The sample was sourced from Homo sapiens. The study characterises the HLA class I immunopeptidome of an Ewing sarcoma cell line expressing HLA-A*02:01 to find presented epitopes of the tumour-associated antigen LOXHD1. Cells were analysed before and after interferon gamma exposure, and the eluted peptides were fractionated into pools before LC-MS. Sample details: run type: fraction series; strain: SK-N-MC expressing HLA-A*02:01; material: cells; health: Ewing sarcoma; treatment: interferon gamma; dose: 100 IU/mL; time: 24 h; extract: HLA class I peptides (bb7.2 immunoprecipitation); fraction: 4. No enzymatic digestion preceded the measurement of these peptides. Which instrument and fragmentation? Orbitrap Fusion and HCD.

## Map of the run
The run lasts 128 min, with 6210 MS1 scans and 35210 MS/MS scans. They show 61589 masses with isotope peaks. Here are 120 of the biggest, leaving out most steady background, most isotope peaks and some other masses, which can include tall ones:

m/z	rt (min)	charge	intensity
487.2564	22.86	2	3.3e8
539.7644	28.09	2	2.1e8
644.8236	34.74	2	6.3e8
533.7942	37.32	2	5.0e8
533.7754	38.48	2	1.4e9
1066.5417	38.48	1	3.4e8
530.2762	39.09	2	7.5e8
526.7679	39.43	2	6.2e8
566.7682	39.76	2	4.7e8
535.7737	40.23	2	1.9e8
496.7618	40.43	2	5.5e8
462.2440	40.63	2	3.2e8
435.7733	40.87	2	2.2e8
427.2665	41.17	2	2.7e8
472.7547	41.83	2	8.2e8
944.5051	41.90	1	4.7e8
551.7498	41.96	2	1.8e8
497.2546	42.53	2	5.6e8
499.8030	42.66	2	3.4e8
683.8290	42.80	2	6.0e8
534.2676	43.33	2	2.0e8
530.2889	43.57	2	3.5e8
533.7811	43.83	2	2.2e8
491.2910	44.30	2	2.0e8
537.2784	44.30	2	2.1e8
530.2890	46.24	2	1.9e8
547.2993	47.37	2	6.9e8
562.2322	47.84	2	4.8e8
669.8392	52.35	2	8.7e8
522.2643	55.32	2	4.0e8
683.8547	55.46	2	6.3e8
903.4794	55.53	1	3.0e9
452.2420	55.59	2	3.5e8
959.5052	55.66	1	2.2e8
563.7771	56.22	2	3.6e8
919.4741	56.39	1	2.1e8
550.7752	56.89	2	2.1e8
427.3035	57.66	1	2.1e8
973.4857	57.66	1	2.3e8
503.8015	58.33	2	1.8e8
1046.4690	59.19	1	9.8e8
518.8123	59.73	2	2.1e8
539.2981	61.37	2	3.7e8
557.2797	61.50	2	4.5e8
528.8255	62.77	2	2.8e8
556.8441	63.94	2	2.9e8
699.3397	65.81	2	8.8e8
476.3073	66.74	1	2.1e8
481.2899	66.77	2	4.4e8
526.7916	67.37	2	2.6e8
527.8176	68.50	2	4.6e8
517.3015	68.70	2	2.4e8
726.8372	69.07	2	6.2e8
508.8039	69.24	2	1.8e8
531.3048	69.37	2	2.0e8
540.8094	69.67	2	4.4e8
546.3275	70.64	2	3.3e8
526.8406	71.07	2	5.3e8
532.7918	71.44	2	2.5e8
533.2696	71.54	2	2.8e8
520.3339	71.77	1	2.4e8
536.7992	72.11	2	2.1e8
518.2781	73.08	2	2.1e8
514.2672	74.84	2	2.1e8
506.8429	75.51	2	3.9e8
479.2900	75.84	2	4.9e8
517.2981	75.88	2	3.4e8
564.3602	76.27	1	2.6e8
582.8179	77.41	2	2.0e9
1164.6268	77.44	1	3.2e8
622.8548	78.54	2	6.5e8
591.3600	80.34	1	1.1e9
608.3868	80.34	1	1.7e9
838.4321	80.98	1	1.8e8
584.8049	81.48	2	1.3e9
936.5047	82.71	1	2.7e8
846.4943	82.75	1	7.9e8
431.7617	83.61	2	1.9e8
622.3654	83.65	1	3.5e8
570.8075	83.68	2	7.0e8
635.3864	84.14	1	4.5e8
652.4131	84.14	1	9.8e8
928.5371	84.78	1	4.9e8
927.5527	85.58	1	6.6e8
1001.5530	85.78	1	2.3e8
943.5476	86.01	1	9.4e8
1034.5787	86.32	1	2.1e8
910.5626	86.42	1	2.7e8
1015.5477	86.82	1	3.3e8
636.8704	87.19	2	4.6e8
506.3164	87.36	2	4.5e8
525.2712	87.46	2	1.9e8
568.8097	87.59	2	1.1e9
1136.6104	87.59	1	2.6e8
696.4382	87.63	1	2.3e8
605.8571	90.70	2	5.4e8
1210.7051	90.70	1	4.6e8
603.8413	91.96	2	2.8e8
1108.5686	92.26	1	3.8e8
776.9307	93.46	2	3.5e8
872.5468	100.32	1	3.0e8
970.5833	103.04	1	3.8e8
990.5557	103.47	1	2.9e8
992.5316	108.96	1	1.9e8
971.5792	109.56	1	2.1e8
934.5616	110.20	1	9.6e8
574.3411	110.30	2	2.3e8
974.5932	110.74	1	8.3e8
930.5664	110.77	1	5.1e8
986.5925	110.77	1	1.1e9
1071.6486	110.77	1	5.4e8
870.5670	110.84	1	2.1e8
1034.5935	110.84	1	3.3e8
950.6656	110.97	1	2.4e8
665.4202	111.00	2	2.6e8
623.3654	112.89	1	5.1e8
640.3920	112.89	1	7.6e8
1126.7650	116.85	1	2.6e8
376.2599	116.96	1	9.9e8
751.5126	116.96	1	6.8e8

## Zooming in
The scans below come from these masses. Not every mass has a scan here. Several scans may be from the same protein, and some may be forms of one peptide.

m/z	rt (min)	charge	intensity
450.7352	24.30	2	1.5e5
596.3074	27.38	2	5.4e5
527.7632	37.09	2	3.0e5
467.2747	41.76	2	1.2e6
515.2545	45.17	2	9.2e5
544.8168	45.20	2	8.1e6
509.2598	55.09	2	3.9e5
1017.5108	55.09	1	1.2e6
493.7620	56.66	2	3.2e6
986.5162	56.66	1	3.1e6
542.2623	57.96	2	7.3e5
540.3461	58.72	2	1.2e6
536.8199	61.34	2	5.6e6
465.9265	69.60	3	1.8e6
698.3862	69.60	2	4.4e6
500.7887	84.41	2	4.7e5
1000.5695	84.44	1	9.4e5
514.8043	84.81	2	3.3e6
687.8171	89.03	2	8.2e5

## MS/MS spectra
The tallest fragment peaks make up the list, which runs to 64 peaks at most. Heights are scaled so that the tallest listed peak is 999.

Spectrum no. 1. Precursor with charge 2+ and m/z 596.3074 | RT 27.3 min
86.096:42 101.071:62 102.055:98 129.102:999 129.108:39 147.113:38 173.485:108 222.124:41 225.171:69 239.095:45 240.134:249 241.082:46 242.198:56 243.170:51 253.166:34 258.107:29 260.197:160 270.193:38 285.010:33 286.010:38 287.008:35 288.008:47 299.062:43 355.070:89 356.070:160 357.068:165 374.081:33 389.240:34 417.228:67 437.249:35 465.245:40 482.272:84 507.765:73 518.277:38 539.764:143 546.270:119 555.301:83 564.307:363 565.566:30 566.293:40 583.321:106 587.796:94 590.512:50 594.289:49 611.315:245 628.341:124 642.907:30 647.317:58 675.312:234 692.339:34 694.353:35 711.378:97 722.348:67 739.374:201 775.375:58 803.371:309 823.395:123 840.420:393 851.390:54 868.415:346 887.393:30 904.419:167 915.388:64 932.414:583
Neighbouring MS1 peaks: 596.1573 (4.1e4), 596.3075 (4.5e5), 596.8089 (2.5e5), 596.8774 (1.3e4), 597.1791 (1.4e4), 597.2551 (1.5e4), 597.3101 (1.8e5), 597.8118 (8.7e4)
Marked peaks:
b7	932.414
precursor-CH4SO++	564.307
b7-CH4SO	868.415
b6	803.371
b5-CH4SO	611.315
b5	675.312
b6-CH4SO	739.374
a7	904.419
y2	260.197
b4	546.270
Imm-E	102.055
precursor-NH3++	587.796
b4-CH4SO	482.272
b3	417.228
b7-NH3	915.388
Imm-Q	101.071
a6	775.375
a5	647.317
a2	242.198
y2-NH3	243.170
Imm-L/I	86.096
a4	518.277
b2	270.193
y3	389.240
b2-NH3	253.166
Assignment: RLM[+15.9949]EEQEKL (confident)
Protein: Centrosomal P4.1-associated protein (CPAP, Q9HC77)

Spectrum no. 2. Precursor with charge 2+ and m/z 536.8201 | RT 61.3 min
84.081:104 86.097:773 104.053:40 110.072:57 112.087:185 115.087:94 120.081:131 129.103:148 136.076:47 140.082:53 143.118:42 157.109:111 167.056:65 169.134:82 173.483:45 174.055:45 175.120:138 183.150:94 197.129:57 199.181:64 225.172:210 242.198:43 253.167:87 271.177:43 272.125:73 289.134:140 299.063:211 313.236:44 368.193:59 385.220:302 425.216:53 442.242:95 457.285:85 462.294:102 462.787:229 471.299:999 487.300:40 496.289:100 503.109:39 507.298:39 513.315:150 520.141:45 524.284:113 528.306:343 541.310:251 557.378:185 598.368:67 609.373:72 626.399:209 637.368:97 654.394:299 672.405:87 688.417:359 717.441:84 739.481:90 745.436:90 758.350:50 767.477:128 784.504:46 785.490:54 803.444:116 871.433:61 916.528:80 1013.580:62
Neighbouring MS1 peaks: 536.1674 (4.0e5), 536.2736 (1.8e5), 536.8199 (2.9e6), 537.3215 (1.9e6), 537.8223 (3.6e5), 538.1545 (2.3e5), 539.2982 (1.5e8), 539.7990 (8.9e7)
Marked peaks:
Imm-L/I	86.097
y6	688.417
precursor-NH3++	528.306
b3	385.220
b6	654.394
b5	541.310
a6	626.399
Imm-R-NH3	112.087
a5	513.315
y2-NH3	289.134
b7	767.477
y7	803.444
b5-NH3	524.284
b8++	462.294
b6-NH3	637.368
b4	442.242
a7	739.481
b2-NH3	253.167
y8	916.528
int DGV	272.125
b3-NH3	368.193
b4-NH3	425.216
a2	242.198
Imm-M	104.053
Assignment: RIDGVLIRM (confident)
Protein: TIP41-like protein (TIPRL, O75663)

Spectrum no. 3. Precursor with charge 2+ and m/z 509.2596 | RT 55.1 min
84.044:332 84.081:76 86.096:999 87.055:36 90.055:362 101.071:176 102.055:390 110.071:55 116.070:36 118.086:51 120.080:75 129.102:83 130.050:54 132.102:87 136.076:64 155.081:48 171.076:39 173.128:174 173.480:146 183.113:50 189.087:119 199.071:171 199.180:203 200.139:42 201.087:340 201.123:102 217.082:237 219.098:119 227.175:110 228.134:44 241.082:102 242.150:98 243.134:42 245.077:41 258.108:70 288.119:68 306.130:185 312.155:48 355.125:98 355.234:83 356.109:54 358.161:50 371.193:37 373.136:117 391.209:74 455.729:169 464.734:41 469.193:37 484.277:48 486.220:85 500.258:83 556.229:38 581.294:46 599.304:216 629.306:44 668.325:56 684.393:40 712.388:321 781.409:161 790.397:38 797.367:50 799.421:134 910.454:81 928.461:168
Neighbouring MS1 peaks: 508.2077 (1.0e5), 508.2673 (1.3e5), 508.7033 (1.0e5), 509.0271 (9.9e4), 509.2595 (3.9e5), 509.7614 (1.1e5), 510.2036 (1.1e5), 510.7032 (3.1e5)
Marked peaks:
Imm-L/I	86.096
Imm-E	102.055
y1	90.055
y2-H2O	201.087
Imm-E-H2O	84.044
b6	712.388
int SE	217.082
b5	599.304
a2	199.180
y3	306.130
Imm-Q	101.071
int IS-CO	173.128
int SE-H2O	199.071
b8	928.461
b7-H2O	781.409
b7	799.421
int SE-CO	189.087
y2	219.098
int QED	373.136
b2	227.175
int IS	201.123
int QED-H2O	355.125
int LQ	242.150
int LQED	486.220
b3	355.234
precursor-H2O++	500.258
b8-H2O	910.454
int QE	258.108
y3-H2O	288.119
int IS-H2O	183.113
int EDI	358.161
b4	484.277
b5-H2O	581.294
int ED	245.077
a6	684.393
int LQE	371.193
Assignment: ILQEDISEA (confident)
Protein: Alpha-aminoadipic semialdehyde synthase, mitochondrial (AASS, Q9UDR5)

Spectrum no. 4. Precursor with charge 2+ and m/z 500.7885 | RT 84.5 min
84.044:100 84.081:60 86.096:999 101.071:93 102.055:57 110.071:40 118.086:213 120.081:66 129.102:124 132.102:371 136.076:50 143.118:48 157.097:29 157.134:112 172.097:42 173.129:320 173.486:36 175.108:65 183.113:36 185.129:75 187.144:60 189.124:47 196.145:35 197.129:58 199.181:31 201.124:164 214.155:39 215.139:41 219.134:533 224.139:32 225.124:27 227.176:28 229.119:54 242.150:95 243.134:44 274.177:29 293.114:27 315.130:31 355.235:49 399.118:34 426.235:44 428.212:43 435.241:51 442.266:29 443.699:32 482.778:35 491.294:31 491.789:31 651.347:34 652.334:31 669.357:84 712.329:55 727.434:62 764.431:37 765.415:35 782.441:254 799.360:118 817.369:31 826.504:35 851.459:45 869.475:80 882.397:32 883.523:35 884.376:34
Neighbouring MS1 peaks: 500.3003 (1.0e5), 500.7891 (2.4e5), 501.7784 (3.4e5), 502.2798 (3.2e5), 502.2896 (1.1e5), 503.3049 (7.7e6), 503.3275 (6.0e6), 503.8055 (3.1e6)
Marked peaks:
Imm-L/I	86.096
y2	219.134
y1	132.102
b7	782.441
y2-H2O	201.124
Imm-E-H2O	84.044
b2	242.150
a1	101.071
b6	669.357
b8	869.475
Imm-E	102.055
b3	355.235
b8-H2O	851.459
int LQEG	428.212
a2	214.155
b7-H2O	764.431
b7-NH3	765.415
b6-H2O	651.347
b2-H2O	224.139
int LL-CO	199.181
b6-NH3	652.334
int QEG	315.130
int LL	227.176
b2-NH3	225.124
Assignment: QLLQEGISL (probable)
Protein: Poly [ADP-ribose] polymerase tankyrase-2 (TNKS2, Q9H2K2)

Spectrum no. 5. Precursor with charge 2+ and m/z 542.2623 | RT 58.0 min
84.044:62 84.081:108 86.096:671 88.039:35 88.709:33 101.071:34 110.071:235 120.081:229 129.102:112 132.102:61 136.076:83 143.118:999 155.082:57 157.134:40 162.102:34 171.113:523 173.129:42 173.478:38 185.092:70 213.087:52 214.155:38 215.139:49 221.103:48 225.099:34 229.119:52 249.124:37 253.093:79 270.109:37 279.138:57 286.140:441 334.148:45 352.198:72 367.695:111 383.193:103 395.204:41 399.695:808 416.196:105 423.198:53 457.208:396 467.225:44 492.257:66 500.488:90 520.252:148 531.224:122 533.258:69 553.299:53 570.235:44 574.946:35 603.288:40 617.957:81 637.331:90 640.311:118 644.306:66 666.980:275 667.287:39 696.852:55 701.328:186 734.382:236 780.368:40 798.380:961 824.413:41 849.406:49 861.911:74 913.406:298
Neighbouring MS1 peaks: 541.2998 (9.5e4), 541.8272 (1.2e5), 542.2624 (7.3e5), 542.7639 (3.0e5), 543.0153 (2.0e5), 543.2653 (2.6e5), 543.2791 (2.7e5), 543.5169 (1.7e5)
Marked peaks:
a2	143.118
y7	798.380
y7++	399.695
Imm-L/I	86.096
b2	171.113
b3	286.140
y8++	457.208
y8	913.406
y7-CH4SO	734.382
Imm-H	110.071
y6	701.328
int PGLDH	520.252
y4	531.224
y7-CH4SO++	367.695
y3	416.196
b4	383.193
y6-CH4SO	637.331
int DH	253.093
y3-CH4SO	352.198
int DP-CO	185.092
precursor-H2O++	533.258
y5	644.306
y1	132.102
y2	279.138
int PG	155.082
b6	553.299
int GLDH	423.198
int LD	229.119
int DP	213.087
y8-CH4SO	849.406
y2-CH4SO	215.139
y4-CH4SO	467.225
y7-H2O	780.368
int PGLDHM[+15.9949]	667.287
int DPG	270.109
Imm-D	88.039
int DH-CO	225.099
Assignment: GLDPGLDHM[+15.9949]L (confident)
Protein: Alpha-aminoadipic semialdehyde synthase, mitochondrial (AASS, Q9UDR5)

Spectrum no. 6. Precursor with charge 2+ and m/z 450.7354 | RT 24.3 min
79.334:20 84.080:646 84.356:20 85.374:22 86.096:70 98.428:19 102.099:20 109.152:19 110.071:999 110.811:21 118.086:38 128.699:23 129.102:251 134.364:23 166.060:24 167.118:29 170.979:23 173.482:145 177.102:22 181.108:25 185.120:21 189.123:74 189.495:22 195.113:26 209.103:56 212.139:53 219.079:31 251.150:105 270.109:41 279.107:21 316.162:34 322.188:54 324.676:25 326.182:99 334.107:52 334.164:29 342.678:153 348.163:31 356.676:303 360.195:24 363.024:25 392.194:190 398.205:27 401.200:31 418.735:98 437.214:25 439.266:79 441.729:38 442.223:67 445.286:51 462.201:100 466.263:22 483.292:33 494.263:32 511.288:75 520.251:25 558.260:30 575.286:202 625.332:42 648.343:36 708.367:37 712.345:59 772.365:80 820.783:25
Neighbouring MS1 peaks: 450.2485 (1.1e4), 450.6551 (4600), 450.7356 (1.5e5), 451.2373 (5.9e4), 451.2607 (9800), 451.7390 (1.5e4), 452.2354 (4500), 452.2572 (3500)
Marked peaks:
Imm-H	110.071
Imm-K-NH3	84.080
b6++	356.676
b5	575.286
b7++	392.194
int LH	251.150
b4	462.201
y3	326.182
precursor-CH4SO++	418.735
y7	772.365
y4	439.266
b5-CH4SO	511.288
y2	189.123
Imm-L/I	86.096
precursor-NH3++	442.223
b6	712.345
int HA	209.103
int LHA	322.188
b2-CH4SO	212.139
int M[+15.9949]AD	334.107
y6	625.332
precursor-H2O++	441.729
y1	118.086
y7-CH4SO	708.367
b6-CH4SO	648.343
int M[+15.9949]A	219.079
b6-NH3++	348.163
b5-NH3	558.260
b4-CH4SO	398.205
int ADLH	437.214
int HA-CO	181.108
Assignment: KM[+15.9949]ADLHAV (probable)
Protein: Dihydropyrimidinase-related protein 3 (DPYSL3, Q14195)

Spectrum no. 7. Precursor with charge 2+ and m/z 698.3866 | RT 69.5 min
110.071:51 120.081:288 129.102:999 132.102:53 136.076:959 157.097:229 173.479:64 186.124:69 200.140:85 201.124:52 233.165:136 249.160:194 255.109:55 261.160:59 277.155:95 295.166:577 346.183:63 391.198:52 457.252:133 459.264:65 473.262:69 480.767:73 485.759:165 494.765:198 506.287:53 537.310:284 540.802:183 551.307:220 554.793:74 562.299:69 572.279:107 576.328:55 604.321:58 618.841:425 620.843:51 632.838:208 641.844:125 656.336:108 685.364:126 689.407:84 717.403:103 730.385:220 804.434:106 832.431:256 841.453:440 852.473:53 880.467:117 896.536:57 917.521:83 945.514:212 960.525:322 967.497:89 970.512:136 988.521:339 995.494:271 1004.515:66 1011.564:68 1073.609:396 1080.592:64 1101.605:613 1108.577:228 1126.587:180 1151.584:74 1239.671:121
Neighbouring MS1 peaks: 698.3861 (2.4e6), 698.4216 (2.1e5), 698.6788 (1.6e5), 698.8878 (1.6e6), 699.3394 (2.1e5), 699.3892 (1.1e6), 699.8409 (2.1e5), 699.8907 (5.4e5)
Marked peaks:
a2	129.102
Imm-Y	136.076
b10	1101.605
y2	295.166
b8	841.453
a10	1073.609
b9	988.521
a9	960.525
Imm-F	120.081
y4-H2O	537.310
b2	157.097
y9-H2O	1108.577
b10++	551.307
b11++	632.838
b9++	494.765
y9	1126.587
b9-H2O++	485.759
int FI-CO	233.165
b9-H2O	970.512
int DRGK	457.252
y10	1239.671
b6	656.336
y2-H2O	277.155
y9-H2O++	554.793
int GK	186.124
y8	1011.564
int FI	261.160
y7	896.536
y1	132.102
y8++	506.287
Assignment: GVIDDRGKFIYI (confident)
Protein: DDRGK domain-containing protein 1 (DDRGK1, Q96HY6)

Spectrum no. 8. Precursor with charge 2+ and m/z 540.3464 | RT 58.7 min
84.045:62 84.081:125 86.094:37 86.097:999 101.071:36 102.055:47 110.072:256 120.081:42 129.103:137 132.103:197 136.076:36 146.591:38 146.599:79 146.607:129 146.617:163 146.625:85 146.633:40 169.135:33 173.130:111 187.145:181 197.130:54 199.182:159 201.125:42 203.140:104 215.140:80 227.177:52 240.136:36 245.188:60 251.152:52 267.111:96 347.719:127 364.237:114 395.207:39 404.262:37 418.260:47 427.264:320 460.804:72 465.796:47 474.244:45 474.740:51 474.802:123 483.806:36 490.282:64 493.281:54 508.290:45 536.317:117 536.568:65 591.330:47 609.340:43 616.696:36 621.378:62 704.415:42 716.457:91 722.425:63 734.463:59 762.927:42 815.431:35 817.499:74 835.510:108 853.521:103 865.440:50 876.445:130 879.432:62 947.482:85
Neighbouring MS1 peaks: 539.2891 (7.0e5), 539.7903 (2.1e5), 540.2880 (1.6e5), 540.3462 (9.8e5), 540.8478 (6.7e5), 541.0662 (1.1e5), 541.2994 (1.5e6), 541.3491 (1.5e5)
Marked peaks:
Imm-L/I	86.097
y7++	427.264
Imm-H	110.072
y1	132.103
int IT-CO	187.145
a2	199.182
Imm-K-NH3	84.081
b8++	474.802
b3	364.237
b7	835.510
y7	853.521
int HE	267.111
y6	716.457
int IT	215.140
b7-H2O	817.499
Imm-E-H2O	84.045
b5	621.378
y2	245.188
b6	734.463
b4	493.281
int IT-H2O	197.130
b2	227.177
int LH	251.152
Imm-E	102.055
b8-H2O++	465.796
b7++	418.260
int LHEK	508.290
int HEK	395.207
y8++	483.806
Assignment: ILHEKITIL (confident)
Protein: ATP-binding cassette sub-family C member 4 (ABCC4, O15439)

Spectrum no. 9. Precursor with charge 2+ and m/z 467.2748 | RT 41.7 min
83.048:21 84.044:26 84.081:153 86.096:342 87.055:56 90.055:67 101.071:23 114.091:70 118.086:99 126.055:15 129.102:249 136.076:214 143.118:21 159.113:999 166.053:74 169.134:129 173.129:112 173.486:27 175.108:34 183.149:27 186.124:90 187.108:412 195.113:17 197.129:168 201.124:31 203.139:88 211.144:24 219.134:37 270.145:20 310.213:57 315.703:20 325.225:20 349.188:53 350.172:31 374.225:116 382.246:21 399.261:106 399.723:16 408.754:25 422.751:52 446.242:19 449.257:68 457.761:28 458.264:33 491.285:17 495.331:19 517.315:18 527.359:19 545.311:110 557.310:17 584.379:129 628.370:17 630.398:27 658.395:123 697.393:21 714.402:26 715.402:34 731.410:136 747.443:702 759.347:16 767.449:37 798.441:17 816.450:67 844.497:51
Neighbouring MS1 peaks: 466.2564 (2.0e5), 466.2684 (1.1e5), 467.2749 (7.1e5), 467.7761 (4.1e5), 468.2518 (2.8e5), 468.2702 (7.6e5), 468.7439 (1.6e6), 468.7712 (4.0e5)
Marked peaks:
a2	159.113
y7	747.443
b2	187.108
Imm-L/I	86.096
Imm-Y	136.076
int PV	197.129
Imm-K-NH3	84.081
b7	731.410
int PV-CO	169.134
y6	584.379
y7++	374.225
y4	399.261
int GK	186.124
y2	203.139
y1	90.055
int PVI	310.213
int YGK	349.188
b8++	422.751
b8	844.497
b3	350.172
int GKPV	382.246
int KPV	325.225
int YGKP	446.242
y5	527.359
Assignment: SVYGKPVIA (confident)
Protein: Apoptosis-stimulating of p53 protein 2 (TP53BP2, Q13625)

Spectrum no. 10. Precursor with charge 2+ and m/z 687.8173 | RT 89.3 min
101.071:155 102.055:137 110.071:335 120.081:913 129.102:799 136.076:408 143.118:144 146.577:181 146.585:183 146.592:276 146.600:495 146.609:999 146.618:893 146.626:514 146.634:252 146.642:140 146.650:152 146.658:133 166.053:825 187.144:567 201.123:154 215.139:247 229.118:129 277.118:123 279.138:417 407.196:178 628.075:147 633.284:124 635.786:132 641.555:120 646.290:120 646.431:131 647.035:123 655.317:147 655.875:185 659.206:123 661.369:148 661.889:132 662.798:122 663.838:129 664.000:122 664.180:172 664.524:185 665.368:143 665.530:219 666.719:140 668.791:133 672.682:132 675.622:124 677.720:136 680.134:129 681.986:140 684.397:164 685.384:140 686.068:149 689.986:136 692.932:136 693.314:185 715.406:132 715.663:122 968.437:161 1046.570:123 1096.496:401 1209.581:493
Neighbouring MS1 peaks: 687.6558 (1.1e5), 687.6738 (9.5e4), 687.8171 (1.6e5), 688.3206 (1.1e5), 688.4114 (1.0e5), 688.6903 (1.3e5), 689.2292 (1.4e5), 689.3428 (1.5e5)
Marked peaks:
Imm-F	120.081
y1	166.053
a2	187.144
b10	1209.581
y2	279.138
b9	1096.496
b2	215.139
b6	693.314
y3	407.196
b8	968.437
Imm-Q	101.071
Imm-E	102.055
Assignment: TLFEDSFQQIM[+15.9949] (confident)
Protein: E3 ubiquitin-protein ligase Itchy homolog (ITCH, Q96J02) (or a close relative)

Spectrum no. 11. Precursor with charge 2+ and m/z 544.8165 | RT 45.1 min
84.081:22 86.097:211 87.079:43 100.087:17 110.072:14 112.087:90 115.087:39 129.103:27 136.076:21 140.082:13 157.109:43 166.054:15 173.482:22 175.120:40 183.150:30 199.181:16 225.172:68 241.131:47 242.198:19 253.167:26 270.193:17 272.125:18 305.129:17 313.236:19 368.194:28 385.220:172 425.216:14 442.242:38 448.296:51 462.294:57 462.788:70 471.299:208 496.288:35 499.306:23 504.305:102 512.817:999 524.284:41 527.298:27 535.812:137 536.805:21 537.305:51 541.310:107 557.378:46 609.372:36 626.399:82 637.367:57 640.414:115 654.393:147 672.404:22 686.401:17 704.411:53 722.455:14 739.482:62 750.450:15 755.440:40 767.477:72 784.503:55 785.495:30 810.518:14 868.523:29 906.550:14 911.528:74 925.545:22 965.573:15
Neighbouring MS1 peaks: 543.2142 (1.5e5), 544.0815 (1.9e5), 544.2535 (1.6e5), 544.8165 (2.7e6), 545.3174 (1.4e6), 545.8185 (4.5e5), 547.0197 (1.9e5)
Relative to scan 2, this peptide measures about 15.99 Da heavier. Recurring here: scan 2's b3, b4, b5, b6, b7 and b8++. Shifted by that mass: scan 2's y6 to 704.411.
Marked peaks:
precursor-CH4SO++	512.817
Imm-L/I	86.097
b3	385.220
b6	654.393
precursor-H2O++	535.812
y6-CH4SO	640.414
b5	541.310
Imm-R-NH3	112.087
a6	626.399
b7	767.477
a7	739.482
b8++	462.294
b6-NH3	637.367
y6	704.411
b5-NH3	524.284
y7-CH4SO	755.440
b4	442.242
y8-CH4SO	868.523
b3-NH3	368.194
b2-NH3	253.167
a2	242.198
int DGV	272.125
b2	270.193
y2-NH3	305.129
b7-NH3	750.450
y1	166.054
b4-NH3	425.216
b8-NH3	906.550
Assignment: RIDGVLIRM[+15.9949] (confident)
Protein: TIP41-like protein (TIPRL, O75663)

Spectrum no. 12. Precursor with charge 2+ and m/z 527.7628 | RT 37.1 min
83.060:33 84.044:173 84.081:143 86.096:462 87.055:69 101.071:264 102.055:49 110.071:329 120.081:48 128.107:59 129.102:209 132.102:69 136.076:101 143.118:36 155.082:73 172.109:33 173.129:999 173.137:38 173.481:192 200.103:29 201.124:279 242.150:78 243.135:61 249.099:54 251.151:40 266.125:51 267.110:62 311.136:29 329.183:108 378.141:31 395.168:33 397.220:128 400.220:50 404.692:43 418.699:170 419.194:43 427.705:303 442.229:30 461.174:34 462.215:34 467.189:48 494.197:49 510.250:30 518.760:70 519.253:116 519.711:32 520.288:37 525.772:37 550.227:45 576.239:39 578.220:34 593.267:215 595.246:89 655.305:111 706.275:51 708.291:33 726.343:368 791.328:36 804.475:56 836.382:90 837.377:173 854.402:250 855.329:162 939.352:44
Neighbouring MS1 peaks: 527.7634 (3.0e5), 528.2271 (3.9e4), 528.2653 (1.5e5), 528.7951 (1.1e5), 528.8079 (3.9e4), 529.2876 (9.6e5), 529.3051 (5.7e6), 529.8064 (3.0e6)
Marked peaks:
a2	173.129
Imm-L/I	86.096
y6	726.343
Imm-H	110.071
y7++	427.705
b2	201.124
Imm-Q	101.071
y7	854.402
Imm-E-H2O	84.044
y7-NH3	837.377
y7-H2O++	418.699
y3	397.220
precursor-NH3++	519.253
y5	655.305
b3	329.183
y2-H2O	242.150
precursor-H2O++	518.760
y1	132.102
int EH	267.110
y2-NH3	243.135
int EH-H2O	249.099
int HQ	266.125
b4	400.220
Imm-E	102.055
int AEEH	467.189
y7-NH3++	419.194
b8++	462.215
int QA-CO	172.109
int EHQ	395.168
int LQAE	442.229
int QA	200.103
Assignment: SLQAEEHQL (confident)
Protein: N-myc proto-oncogene protein (MYCN, P04198)

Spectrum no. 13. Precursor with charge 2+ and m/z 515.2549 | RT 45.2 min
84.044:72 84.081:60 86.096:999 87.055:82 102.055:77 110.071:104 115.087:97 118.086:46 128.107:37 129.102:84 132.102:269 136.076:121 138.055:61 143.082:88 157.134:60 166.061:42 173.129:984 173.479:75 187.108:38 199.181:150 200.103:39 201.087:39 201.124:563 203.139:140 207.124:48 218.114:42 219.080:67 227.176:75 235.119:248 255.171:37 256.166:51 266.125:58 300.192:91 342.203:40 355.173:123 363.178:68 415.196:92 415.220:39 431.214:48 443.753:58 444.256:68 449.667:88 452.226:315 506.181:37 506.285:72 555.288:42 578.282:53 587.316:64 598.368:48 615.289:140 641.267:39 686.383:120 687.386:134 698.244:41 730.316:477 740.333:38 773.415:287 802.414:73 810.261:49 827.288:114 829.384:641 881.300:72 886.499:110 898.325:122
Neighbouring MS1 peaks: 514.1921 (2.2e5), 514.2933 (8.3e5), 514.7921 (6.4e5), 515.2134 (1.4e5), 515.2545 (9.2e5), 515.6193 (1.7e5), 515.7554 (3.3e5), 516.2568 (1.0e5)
Marked peaks:
Imm-L/I	86.096
a2	173.129
y7	829.384
b2	201.124
y6	730.316
y4	452.226
int PH	235.119
y5	615.289
y3	355.173
Imm-Y	136.076
Imm-H	110.071
y7++	415.196
b3	300.192
Imm-Q-NH3	84.044
int PHQ	363.178
int HQ	266.125
b5	578.282
int PH-CO	207.124
y2	218.114
b4	415.220
y2-NH3	201.087
y2-H2O	200.103
Assignment: SLVDYPHQA (confident)
Protein: Rho GTPase-activating protein 45 (ARHGAP45, Q92619)

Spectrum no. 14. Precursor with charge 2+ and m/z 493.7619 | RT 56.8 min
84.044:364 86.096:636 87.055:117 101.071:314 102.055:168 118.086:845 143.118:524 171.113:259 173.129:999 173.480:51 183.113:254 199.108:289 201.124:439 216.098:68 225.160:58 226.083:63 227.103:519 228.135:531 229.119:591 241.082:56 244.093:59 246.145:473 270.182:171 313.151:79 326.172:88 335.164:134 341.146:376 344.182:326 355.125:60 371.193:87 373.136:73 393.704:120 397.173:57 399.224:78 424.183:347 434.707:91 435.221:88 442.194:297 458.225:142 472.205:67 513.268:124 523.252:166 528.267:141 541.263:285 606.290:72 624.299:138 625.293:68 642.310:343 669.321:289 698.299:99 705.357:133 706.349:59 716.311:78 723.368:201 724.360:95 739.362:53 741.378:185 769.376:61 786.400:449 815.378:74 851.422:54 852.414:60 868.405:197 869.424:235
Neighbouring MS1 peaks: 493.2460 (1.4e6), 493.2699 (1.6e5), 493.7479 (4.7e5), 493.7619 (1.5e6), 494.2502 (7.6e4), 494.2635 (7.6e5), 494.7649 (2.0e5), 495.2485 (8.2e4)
Marked peaks:
a2	173.129
y1	118.086
Imm-L/I	86.096
y2-NH3	229.119
y2-H2O	228.135
int PE	227.103
y2	246.145
y7	786.400
b2	201.124
int PEN	341.146
Imm-E-H2O	84.044
b6	642.310
Imm-Q	101.071
int PENT	442.194
int PENTVQ	669.321
int PE-CO	199.108
b5	541.263
b2-H2O	183.113
b7-H2O	723.368
b7	741.378
a3	270.182
Imm-E	102.055
b5-H2O	523.252
b6-H2O	624.299
a5	513.268
Imm-N	87.055
int NT	216.098
int EN-H2O	226.083
y7-NH3	769.376
b8-NH3	852.414
int EN	244.093
b8-H2O	851.422
Assignment: SLPENTVQV (confident)
Protein: Leucine-rich repeat flightless-interacting protein 1 (LRRFIP1, Q32MZ4)
Probable co-eluting peptide: GLVEENPEV/2 at m/z 493.25, with b2 171.113, y3 344.182, b4 399.224, y4 458.225, b5 528.267, y6 716.311, b7 739.362, y7 815.378, b8 868.405

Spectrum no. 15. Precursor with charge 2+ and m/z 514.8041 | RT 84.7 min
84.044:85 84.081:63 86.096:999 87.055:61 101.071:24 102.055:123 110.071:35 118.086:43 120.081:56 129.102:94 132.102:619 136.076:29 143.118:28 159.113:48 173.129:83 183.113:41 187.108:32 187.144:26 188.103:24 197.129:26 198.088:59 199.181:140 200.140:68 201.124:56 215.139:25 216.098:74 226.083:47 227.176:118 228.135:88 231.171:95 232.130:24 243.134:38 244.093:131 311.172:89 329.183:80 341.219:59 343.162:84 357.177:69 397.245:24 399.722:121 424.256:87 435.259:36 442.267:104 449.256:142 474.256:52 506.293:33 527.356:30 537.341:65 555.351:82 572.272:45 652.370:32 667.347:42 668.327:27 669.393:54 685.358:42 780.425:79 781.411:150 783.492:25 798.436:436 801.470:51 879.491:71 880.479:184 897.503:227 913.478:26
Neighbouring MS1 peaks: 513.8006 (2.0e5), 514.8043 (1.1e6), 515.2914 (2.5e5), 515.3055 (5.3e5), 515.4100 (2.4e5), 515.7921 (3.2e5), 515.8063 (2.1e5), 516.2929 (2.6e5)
Marked peaks:
Imm-L/I	86.096
y1	132.102
b7	798.436
b8	897.503
b8-NH3	880.479
b7-NH3	781.411
a2	199.181
int NE	244.093
Imm-E	102.055
b2	227.176
b4	442.267
y2	231.171
int LNT-H2O	311.172
int LN	228.135
b4-H2O	424.256
Imm-E-H2O	84.044
int NEV	343.162
b5	555.351
int LNT	329.183
b7-H2O	780.425
int NT	216.098
b8-H2O	879.491
int INE	357.177
int LN-CO	200.140
b5-H2O	537.341
Imm-N	87.055
int NT-H2O	198.088
b3	341.219
b6	669.393
y4	474.256
int NE-H2O	226.083
precursor-NH3++	506.293
b6-NH3	652.370
a5	527.356
int TI-CO	187.144
int TI-H2O	197.129
int TI	215.139
int NT-CO	188.103
Assignment: ILNTINEVI (probable); alternatively QVITLDQVL (unlikely)
More than one peptide fits the precursor and some of the fragments.
Protein: Catenin delta-1 (CTNND1, O60716)

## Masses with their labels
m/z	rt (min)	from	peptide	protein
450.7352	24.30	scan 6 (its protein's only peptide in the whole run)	KM[+15.9949]ADLHAV	DPYSL3 (rests on one peptide)
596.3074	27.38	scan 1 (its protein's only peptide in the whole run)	RLM[+15.9949]EEQEKL	CPAP (rests on one peptide)
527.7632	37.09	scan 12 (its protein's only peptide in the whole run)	SLQAEEHQL	MYCN (rests on one peptide)
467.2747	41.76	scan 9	SVYGKPVIA	TP53BP2
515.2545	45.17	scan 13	SLVDYPHQA	ARHGAP45
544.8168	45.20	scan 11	RIDGVLIRM[+15.9949]	TIPRL
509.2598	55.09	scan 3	ILQEDISEA	AASS
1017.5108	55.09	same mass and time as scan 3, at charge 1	ILQEDISEA	AASS
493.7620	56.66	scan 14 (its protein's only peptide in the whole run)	SLPENTVQV	LRRFIP1 (rests on one peptide)
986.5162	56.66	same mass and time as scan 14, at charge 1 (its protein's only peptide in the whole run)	SLPENTVQV	LRRFIP1 (rests on one peptide)
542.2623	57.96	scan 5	GLDPGLDHM[+15.9949]L	AASS
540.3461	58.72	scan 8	ILHEKITIL	ABCC4
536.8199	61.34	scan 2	RIDGVLIRM	TIPRL
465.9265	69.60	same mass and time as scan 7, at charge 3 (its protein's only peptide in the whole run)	GVIDDRGKFIYI	DDRGK1 (rests on one peptide)
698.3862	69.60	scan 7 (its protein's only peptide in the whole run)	GVIDDRGKFIYI	DDRGK1 (rests on one peptide)
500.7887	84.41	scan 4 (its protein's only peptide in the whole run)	QLLQEGISL	TNKS2 (rests on one peptide)
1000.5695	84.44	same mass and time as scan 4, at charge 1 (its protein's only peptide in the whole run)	QLLQEGISL	TNKS2 (rests on one peptide)
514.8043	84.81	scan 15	ILNTINEVI	CTNND1
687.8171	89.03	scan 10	TLFEDSFQQIM[+15.9949]	ITCH (or a close relative)

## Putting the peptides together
- Scans 3 and 5: 2 peptides of Alpha-aminoadipic semialdehyde synthase, mitochondrial (AASS, Q9UDR5). These scans cover residues 78-86 and 602-611 of its 926 residues.